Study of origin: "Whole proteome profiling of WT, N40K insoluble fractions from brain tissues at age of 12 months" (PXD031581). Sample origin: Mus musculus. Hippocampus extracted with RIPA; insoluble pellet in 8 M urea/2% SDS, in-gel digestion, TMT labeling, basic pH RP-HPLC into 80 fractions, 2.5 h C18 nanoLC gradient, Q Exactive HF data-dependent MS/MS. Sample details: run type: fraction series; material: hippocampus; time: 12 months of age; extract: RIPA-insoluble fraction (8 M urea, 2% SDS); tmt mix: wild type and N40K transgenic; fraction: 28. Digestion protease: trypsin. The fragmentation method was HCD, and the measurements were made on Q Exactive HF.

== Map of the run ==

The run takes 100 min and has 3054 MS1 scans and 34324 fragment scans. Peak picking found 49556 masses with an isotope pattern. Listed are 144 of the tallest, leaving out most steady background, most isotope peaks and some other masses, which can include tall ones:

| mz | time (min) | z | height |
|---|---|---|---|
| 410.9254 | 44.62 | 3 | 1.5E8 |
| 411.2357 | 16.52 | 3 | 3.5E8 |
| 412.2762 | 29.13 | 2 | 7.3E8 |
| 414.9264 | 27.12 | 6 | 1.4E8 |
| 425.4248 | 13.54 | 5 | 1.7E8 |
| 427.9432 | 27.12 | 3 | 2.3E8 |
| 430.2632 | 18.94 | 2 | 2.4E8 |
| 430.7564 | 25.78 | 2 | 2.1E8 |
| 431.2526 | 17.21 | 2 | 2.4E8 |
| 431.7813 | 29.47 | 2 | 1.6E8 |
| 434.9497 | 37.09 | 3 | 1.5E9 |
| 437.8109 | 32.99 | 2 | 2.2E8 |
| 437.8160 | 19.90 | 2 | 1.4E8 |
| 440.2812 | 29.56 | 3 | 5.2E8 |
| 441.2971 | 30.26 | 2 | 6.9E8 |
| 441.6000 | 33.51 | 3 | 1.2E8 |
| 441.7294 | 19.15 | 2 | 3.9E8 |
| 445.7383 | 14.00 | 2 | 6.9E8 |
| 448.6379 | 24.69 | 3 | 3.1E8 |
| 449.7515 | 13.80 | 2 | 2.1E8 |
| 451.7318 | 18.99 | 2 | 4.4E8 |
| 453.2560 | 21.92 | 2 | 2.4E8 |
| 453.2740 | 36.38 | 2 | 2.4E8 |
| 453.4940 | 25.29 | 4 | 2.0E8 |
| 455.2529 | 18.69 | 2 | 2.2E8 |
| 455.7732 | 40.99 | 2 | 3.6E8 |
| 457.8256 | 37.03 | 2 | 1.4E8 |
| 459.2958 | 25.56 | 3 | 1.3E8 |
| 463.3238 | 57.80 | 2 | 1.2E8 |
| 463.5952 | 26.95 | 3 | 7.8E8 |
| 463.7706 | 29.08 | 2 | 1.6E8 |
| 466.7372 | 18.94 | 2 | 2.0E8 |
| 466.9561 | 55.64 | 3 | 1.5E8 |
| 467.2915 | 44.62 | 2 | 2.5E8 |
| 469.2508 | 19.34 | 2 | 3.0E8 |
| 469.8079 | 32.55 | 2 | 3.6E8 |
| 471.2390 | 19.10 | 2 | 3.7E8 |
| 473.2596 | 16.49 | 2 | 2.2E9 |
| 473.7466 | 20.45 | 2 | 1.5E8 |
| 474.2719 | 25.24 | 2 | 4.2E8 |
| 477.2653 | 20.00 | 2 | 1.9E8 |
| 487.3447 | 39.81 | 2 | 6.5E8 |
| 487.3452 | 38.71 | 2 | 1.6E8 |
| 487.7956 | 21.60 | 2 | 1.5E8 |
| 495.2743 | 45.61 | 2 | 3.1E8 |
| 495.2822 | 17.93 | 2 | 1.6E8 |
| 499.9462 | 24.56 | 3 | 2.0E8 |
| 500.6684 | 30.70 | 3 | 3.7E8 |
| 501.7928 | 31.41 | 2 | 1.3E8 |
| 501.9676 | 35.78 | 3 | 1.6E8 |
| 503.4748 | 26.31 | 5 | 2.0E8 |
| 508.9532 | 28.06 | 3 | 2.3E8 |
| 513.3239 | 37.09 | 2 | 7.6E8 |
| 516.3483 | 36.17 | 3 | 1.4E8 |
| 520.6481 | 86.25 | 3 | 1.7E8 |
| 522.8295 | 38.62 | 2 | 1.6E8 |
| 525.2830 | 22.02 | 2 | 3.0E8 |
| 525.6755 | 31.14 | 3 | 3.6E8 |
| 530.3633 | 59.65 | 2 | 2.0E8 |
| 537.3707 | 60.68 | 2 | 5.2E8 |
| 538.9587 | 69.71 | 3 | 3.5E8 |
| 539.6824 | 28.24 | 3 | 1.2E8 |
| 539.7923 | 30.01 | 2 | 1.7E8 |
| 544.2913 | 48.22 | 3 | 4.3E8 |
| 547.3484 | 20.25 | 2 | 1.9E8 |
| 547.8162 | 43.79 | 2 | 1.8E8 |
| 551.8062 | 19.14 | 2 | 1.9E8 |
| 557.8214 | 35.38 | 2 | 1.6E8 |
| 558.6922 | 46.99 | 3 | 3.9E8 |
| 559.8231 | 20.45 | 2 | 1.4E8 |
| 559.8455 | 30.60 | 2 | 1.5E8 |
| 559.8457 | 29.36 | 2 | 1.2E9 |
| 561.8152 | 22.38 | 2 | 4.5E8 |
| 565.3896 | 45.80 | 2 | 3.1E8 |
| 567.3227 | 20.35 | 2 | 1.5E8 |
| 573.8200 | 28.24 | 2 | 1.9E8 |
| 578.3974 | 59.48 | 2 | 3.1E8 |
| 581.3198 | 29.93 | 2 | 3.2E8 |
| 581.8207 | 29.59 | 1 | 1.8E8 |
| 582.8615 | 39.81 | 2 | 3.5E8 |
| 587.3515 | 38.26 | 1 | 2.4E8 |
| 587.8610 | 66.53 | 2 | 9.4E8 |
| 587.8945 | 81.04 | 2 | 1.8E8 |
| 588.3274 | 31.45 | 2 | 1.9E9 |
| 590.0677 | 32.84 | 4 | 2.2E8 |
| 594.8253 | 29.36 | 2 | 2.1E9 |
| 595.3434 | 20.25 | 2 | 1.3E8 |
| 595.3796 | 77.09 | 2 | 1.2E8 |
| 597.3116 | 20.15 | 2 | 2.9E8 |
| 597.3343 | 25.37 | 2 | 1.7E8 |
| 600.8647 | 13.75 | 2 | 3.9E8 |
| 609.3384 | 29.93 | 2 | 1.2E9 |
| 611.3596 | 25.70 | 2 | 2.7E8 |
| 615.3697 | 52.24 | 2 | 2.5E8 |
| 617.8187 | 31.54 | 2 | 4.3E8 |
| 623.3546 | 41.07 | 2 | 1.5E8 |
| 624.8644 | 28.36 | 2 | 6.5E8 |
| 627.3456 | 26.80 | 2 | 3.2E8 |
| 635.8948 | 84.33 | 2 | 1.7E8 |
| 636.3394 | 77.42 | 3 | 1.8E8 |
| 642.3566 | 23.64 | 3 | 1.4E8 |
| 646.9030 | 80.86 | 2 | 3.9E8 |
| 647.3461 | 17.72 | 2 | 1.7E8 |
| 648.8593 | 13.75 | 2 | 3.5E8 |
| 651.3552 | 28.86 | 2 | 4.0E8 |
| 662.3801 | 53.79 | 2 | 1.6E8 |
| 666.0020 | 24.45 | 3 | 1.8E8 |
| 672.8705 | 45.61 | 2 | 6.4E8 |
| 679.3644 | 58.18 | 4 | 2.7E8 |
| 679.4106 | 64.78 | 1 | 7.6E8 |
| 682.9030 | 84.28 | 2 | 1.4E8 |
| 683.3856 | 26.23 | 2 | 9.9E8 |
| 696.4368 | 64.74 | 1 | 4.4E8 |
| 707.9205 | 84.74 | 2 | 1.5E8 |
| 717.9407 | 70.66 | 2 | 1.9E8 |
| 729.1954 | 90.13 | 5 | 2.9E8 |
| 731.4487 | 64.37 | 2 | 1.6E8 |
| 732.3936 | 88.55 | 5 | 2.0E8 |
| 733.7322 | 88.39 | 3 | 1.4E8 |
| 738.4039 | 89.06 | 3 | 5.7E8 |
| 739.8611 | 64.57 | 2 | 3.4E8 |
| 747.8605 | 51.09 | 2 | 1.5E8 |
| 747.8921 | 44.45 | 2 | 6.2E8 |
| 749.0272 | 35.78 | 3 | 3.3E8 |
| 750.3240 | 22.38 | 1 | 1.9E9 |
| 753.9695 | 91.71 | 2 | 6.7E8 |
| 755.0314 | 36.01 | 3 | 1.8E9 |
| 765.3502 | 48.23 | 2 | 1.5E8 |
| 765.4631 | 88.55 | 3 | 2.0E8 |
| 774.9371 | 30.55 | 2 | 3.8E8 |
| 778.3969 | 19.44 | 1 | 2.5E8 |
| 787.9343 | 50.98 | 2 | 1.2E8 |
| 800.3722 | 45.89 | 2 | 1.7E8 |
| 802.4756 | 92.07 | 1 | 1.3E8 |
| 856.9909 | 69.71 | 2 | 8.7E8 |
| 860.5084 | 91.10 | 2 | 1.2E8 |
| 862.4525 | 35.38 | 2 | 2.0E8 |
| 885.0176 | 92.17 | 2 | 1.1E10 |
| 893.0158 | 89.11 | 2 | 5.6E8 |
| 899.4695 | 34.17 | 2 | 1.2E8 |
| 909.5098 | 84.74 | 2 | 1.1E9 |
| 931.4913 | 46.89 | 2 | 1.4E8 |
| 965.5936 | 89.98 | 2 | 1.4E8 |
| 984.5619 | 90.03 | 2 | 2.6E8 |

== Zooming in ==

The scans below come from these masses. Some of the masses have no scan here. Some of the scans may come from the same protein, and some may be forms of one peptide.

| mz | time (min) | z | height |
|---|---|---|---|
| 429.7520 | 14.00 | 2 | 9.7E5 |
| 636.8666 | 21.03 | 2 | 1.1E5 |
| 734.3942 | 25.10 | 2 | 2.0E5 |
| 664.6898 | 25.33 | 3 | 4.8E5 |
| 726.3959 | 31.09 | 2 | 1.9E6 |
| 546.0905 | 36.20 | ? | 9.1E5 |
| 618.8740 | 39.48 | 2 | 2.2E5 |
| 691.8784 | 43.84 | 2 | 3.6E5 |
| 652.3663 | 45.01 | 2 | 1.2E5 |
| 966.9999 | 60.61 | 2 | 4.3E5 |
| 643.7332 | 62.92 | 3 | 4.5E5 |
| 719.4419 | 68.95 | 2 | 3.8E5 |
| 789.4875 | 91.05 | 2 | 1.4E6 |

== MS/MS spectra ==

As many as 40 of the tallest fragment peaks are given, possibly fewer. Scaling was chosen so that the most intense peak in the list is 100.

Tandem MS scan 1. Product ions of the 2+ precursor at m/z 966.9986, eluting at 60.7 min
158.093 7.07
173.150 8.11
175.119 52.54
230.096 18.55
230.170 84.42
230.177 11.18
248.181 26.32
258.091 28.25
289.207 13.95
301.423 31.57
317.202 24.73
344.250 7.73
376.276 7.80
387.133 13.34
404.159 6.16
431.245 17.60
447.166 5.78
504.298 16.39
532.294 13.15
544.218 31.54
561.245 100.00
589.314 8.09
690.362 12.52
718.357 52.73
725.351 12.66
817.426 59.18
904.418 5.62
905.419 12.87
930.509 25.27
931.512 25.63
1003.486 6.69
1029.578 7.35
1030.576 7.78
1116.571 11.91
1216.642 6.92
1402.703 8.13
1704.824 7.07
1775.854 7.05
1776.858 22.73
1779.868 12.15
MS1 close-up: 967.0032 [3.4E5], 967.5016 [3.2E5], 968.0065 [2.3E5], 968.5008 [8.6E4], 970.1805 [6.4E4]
Fragment annotation: y1 +R 175.119, y4 +PC(+57.02)E 561.245, y7 +TLE 904.418, y8 +V 1003.486, y9 +I 1116.571, b1 +(+229.16)-S 317.202, b2 +N 431.245, b3 +T 532.294, b4 +G 589.314, b5 +E 718.357, b6 +V 817.426, b7 +I 930.509, b8 +V 1029.578, y1-NH3 158.093, y3-NH3 447.166, y4-NH3 544.218, a1 289.207, a3 504.298, a5 690.362, int. PC(+57.02)-CO 230.096, int. PC(+57.02) 258.091, int. EPC(+57.02) 387.133, tag ion 230.170, b7 13C 931.512, b8 13C 1030.576
Peptide: (+229.16)-SNTGEVIVTLEPC(+57.02)ER
Conf.: 99%
Protein: Kinesin-like protein KIF1B (Kif1b, Q60575)

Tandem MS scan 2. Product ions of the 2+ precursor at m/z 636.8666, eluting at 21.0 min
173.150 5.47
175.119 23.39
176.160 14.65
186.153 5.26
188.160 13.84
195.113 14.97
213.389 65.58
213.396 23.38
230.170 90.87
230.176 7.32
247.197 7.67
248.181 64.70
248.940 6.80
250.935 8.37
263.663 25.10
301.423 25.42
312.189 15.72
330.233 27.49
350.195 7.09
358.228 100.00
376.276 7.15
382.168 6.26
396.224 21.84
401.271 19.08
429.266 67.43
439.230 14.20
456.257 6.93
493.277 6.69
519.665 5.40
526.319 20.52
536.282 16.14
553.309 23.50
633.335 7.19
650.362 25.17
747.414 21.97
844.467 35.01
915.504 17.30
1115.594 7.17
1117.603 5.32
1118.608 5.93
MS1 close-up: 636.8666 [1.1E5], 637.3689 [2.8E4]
Fragment annotation: y1 +R 175.119, y4 +PPS 456.257, y5 +P 553.309, y6 +P 650.362, y7 +P 747.414, y8 +P 844.467, y9 +A 915.504, b1 +(+229.16)-Q 358.228, b2 +A 429.266, b3 +P 526.319, y4-NH3 439.230, y5-NH3 536.282, y6-NH3 633.335, a1 330.233, a2 401.271, int. PP 195.113, tag ion 230.170
Peptide: (+229.16)-QAPPPPPPSR
Conf.: 99%
Protein: Actin nucleation-promoting factor WASL (Wasl, Q91YD9)

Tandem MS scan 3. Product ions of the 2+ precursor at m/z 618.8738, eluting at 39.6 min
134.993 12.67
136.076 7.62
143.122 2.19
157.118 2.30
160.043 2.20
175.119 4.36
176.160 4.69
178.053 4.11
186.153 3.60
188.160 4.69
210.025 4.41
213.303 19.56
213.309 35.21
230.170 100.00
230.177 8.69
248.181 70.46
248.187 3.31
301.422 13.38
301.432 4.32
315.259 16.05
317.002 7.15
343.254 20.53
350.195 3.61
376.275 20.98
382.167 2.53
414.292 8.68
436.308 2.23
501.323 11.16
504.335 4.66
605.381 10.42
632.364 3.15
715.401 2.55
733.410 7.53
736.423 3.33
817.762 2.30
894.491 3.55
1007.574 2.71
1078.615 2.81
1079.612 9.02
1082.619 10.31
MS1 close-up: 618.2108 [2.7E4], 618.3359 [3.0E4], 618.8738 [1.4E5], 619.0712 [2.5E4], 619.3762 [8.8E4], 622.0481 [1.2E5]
Fragment annotation: y1 +K(+229.16) 376.275, y2 +Q 504.335, y3 +T 605.381, y4 +M 736.423, y6 +AS 894.491, b1 +(+229.16)-L 343.254, b2 +A 414.292, b3 +S 501.323, b4 +M 632.364, b5 +T 733.410, b5-H2O 715.401, a1 315.259, tag ion 230.170
Peptide: (+229.16)-LASMTQK(+229.16)
Conf.: 99%
Protein: Threonine--tRNA ligase, mitochondrial (Tars2, Q3UQ84)

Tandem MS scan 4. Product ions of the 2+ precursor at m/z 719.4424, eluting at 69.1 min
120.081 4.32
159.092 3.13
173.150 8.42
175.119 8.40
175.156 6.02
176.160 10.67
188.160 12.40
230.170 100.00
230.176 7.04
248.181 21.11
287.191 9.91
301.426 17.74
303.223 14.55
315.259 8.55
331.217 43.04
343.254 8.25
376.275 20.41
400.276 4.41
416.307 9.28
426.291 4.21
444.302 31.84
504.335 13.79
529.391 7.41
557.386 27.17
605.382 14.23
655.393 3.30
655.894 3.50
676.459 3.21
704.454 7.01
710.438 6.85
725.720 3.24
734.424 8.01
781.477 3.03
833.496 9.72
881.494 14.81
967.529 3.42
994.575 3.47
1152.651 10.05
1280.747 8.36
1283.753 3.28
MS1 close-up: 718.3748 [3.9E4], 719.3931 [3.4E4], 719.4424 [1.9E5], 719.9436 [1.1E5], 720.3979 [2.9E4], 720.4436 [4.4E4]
Fragment annotation: y1 +K(+229.16) 376.275, y2 +Q 504.335, y3 +T 605.382, y4 +E 734.424, y5 +F 881.494, y6 +L 994.575, b1 +(+229.16)-T 331.217, b2 +L 444.302, b3 +L 557.386, b4 +F 704.454, b5 +E 833.496, b2-H2O 426.291, a1 303.223, a2 416.307, a3 529.391, a4 676.459, precursor-H2O 2+ 710.438, Imm-F 120.081, tag ion 230.170
Peptide: (+229.16)-TLLFETQK(+229.16)
Conf.: 99%
Protein: DENN domain containing 4A (Dennd4a, E9Q8V6)

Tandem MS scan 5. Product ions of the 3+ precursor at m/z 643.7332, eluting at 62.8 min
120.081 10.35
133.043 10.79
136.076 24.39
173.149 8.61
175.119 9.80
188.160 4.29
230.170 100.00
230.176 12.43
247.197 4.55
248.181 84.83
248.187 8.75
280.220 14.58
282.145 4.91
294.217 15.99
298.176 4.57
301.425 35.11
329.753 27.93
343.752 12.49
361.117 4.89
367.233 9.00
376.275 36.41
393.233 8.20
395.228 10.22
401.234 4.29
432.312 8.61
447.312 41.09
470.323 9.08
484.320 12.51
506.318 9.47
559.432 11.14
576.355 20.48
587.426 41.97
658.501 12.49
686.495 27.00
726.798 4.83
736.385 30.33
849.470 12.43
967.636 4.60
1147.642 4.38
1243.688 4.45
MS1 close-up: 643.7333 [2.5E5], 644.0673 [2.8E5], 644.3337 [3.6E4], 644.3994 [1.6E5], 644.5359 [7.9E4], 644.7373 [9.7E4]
Fragment annotation: y1 +K(+229.16) 376.275, y2 +A 447.312, y3 +E 576.355, y4 +C(+57.02) 736.385, y5 +L 849.470, y9 1243.688, b1 +(+229.16)-K(+229.16) 587.426, b1 2+ 294.217, b2 +V 686.495, b2 2+ 343.752, b5 +PPS 967.636, b5 2+ 484.320, a1 559.432, a2 658.501, int. PPS 282.145, int. PSL 298.176, int. C(+57.02)EA 361.117, int. PPSL 395.228, Imm-C(cam) 133.043, tag ion 230.170
Peptide: (+229.16)-K(+229.16)VPPSLLC(+57.02)EAK(+229.16)
Conf.: 99%
Protein: p21-activated protein kinase-interacting protein 1 (Pak1ip1, Q9DCE5)

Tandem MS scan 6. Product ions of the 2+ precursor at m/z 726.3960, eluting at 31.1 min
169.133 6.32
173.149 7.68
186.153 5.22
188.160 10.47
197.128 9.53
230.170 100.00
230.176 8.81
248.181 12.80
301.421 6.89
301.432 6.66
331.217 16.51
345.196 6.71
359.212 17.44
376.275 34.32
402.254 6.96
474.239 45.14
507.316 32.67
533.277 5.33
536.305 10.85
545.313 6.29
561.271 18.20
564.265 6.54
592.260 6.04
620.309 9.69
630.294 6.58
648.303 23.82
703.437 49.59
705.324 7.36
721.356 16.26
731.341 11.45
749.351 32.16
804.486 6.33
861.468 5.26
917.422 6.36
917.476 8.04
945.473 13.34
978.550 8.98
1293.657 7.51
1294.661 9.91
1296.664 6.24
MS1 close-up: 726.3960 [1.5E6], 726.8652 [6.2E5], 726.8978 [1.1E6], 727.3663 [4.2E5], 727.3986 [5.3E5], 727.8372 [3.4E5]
Fragment annotation: y1 +K(+229.16) 376.275, y2 +M 507.316, y4 +PV 703.437, y5 +T 804.486, y7 +SS 978.550, b1 +(+229.16)-E 359.212, b2 +D 474.239, b3 +S 561.271, b4 +S 648.303, b5 +T 749.351, b7 +PV 945.473, b4-H2O 630.294, b5-H2O 731.341, a1 331.217, a3 533.277, a4 620.309, a5 721.356, a7 917.476, int. PV-CO 169.133, int. PV 197.128, tag ion 230.170
Peptide: (+229.16)-EDSSTPVMK(+229.16)
Conf.: 99%
Protein: DIS3-like exonuclease 2 (Dis3l2, Q8CI75)

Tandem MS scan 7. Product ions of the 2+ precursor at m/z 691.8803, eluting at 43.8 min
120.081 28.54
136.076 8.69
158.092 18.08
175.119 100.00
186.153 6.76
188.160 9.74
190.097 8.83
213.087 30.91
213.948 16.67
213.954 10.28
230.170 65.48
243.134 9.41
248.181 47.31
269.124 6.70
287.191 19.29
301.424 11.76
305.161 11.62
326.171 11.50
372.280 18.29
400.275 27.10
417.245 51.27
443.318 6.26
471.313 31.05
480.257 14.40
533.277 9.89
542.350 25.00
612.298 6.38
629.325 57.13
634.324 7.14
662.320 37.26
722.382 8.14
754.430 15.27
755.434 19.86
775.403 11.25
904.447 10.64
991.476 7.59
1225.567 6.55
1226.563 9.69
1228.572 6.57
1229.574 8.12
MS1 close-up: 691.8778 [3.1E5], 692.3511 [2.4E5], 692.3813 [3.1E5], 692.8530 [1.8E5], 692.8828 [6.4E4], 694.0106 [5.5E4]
Fragment annotation: y1 +R 175.119, y3 +LE 417.245, y5 +PD 629.325, b1 +(+229.16)-G 287.191, b2 +L 400.275, b3 +A 471.313, b4 +A 542.350, b6 +PD 754.430, y1-NH3 158.092, y5-NH3 612.298, a2 372.280, a3 443.318, int. PD 213.087, int. LE 243.134, int. PDL 326.171, tag ion 230.170
Peptide: (+229.16)-GLAAPDPDLER
Conf.: 99%
Protein: Testis-specific Y-encoded-like protein 5 (Tspyl5, Q69ZB3)
Another precursor seems to contribute: (+229.16)-SSEEIESAFR (2+, m/z 692.35): y4 480.257, b3 533.277, b4 662.320, y6 722.382, b5 775.403, b6 904.447, b7 991.476

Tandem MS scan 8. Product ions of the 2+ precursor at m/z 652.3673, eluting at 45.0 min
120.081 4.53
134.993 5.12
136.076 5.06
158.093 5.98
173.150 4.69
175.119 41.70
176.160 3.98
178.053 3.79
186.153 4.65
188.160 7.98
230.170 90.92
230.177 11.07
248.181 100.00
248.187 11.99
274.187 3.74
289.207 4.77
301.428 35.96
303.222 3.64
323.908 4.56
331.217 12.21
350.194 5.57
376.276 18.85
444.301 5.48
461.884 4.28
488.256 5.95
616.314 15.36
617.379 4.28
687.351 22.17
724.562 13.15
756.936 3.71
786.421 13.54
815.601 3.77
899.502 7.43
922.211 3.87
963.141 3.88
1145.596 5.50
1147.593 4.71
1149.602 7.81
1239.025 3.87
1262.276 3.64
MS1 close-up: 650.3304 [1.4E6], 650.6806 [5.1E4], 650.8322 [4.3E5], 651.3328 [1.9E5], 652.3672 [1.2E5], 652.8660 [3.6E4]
Fragment annotation: y1 +R 175.119, y2 +V 274.187, y5 +VLM 617.379, b2 +(+229.16)-EE 488.256, b3 +Q 616.314, b4 +A 687.351, b5 +V 786.421, b6 +L 899.502, y1-NH3 158.093, a1 331.217, tag ion 230.170
Peptide: (+229.16)-EEQAVLMVR
Conf.: 95%
Protein: GAS2-like protein 1 (Gas2l1, Q8JZP9)

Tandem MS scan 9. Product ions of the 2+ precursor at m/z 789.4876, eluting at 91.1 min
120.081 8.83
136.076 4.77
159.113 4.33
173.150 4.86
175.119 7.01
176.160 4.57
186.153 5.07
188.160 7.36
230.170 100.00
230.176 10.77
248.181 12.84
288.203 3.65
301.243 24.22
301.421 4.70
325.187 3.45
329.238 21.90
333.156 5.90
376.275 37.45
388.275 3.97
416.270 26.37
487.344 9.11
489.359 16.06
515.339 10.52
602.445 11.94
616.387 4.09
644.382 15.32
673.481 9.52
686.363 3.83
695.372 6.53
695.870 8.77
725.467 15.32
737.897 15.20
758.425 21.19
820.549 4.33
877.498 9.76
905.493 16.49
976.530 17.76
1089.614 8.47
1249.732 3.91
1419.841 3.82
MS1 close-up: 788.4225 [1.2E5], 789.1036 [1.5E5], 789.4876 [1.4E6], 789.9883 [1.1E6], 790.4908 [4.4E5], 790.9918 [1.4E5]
Fragment annotation: y1 +K(+229.16) 376.275, y2 +L 489.359, y3 +L 602.445, y4 +A 673.481, y5 +F 820.549, y9 1249.732, b1 +(+229.16)-V 329.238, b2 +S 416.270, b3 +V 515.339, b4 +E 644.382, b5 +N 758.425, b6 +F 905.493, b7 +A 976.530, b8 +L 1089.614, a1 301.243, a2 388.275, a3 487.344, a4 616.387, a6 877.498, int. NFA 333.156, Imm-F 120.081, tag ion 230.170
Peptide: (+229.16)-VSVENFALLK(+229.16)
Conf.: 99%
Protein: Ribosomal protein S6 kinase alpha-4 (Rps6ka4, Q9Z2B9)

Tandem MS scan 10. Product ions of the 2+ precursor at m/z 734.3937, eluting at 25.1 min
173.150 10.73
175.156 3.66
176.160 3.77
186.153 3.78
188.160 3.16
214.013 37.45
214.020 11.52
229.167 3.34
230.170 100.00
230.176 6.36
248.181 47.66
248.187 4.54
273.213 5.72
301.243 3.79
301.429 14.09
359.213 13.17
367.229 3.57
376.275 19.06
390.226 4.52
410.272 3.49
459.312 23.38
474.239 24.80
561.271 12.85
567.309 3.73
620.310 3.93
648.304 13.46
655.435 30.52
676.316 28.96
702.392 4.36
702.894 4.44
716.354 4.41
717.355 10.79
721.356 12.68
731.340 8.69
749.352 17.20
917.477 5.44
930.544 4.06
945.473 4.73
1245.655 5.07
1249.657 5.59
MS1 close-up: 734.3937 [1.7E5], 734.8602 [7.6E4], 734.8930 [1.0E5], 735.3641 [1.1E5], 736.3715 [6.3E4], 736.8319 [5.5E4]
Relative to scan 6, this peptide measures about 16.00 Da heavier. The peaks in common include that scan's b1, b2, b3, b4, b5, b7 and y1.
Fragment annotation: y1 +K(+229.16) 376.275, b1 +(+229.16)-E 359.213, b2 +D 474.239, b3 +S 561.271, b4 +S 648.304, b5 +T 749.352, b7 +PV 945.473, y2-CH4SO 459.312, y4-CH4SO 655.435, y7-CH4SO 930.544, b5-H2O 731.340, a4 620.310, a5 721.356, a7 917.477, precursor-CH4SO 2+ 702.392, tag ion 230.170, precursor-CH4SO 2+ 13C 702.894
Peptide: (+229.16)-EDSSTPVM(+15.99)K(+229.16)
Conf.: 99%
Protein: DIS3-like exonuclease 2 (Dis3l2, Q8CI75)

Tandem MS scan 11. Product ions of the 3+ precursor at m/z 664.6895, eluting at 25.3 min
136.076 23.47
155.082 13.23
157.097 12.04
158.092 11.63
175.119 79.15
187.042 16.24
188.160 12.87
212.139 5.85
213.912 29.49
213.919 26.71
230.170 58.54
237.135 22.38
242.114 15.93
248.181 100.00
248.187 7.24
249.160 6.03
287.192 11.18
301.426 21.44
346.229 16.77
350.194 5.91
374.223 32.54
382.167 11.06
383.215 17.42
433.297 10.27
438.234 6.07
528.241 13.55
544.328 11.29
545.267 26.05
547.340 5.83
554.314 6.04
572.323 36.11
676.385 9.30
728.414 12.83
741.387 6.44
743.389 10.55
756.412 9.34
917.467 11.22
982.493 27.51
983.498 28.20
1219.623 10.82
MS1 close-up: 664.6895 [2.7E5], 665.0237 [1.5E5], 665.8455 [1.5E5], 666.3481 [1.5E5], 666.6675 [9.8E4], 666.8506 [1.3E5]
Fragment annotation: y1 +R 175.119, y5 545.267, y7 +PV 741.387, y10 +PGS 982.493, b1 +(+229.16)-G 287.192, b2 +S 374.223, b4 +PT 572.323, b6 +PS 756.412, y1-NH3 158.092, y5-NH3 528.241, b4-H2O 554.314, a2 346.229, a4 544.328, a6 728.414, int. PGS 242.114, int. PGSPV 438.234, tag ion 230.170, y10 13C 983.498
Peptide: (+229.16)-GSPTPSPRPGSPVPGSER picked at isotope +1
Conf.: 90%
Protein: GAS2-like protein 1 (Gas2l1, Q8JZP9)

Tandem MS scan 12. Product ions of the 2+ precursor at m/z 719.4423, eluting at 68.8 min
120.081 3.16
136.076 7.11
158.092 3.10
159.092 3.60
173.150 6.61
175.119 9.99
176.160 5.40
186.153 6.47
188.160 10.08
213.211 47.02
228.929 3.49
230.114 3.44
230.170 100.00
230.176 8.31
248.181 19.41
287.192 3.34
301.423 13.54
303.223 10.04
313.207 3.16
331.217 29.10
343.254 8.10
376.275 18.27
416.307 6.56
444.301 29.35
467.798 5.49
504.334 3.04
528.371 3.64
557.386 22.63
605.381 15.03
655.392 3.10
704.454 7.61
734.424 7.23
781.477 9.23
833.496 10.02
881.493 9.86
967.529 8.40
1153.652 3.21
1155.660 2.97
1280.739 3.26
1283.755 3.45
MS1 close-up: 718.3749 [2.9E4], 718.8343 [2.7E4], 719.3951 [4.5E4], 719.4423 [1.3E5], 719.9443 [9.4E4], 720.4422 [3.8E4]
The same precursor as scan 4 and at about the same time. Shared peaks include scan 4's b3, b4, b5, y1, y2, y3, y4 and y5.
Fragment annotation: y1 +K(+229.16) 376.275, y2 +Q 504.334, y3 +T 605.381, y4 +E 734.424, y5 +F 881.493, b1 +(+229.16)-T 331.217, b2 +L 444.301, b3 +L 557.386, b4 +F 704.454, b5 +E 833.496, a1 303.223, a2 416.307, Imm-F 120.081, tag ion 230.170
Peptide: (+229.16)-TLLFETQK(+229.16)
Conf.: 99%
Protein: DENN domain containing 4A (Dennd4a, E9Q8V6)

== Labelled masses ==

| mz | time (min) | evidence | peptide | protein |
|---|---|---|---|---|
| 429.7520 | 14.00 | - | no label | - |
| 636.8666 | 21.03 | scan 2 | (+229.16)-QAPPPPPPSR | Wasl |
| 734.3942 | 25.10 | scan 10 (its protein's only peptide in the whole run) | (+229.16)-EDSSTPVM(+15.99)K(+229.16) | Dis3l2 (rests on one peptide) |
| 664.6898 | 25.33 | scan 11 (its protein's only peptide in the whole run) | (+229.16)-GSPTPSPRPGSPVPGSER picked at isotope +1 | Gas2l1 (rests on one peptide) |
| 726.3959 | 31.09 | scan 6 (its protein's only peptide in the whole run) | (+229.16)-EDSSTPVMK(+229.16) | Dis3l2 (rests on one peptide) |
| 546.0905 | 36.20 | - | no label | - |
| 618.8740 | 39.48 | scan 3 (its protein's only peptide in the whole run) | (+229.16)-LASMTQK(+229.16) | Tars2 (rests on one peptide) |
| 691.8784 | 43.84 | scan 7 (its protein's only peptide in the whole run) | (+229.16)-GLAAPDPDLER | Tspyl5 (rests on one peptide) |
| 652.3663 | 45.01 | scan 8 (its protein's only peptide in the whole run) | (+229.16)-EEQAVLMVR | Gas2l1 (rests on one peptide) |
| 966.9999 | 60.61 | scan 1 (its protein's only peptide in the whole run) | (+229.16)-SNTGEVIVTLEPC(+57.02)ER | Kif1b (rests on one peptide) |
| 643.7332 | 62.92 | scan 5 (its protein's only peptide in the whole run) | (+229.16)-K(+229.16)VPPSLLC(+57.02)EAK(+229.16) | Pak1ip1 (rests on one peptide) |
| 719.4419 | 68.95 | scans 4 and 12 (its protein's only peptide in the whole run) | (+229.16)-TLLFETQK(+229.16) | Dennd4a (rests on one peptide) |
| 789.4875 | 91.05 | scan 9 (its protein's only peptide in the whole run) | (+229.16)-VSVENFALLK(+229.16) | Rps6ka4 (rests on one peptide) |

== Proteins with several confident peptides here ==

- Scans 8 and 11: 2 peptides of GAS2-like protein 1 (Gas2l1, Q8JZP9). These scans cover residues 296-313 and 440-448 of its 678 residues.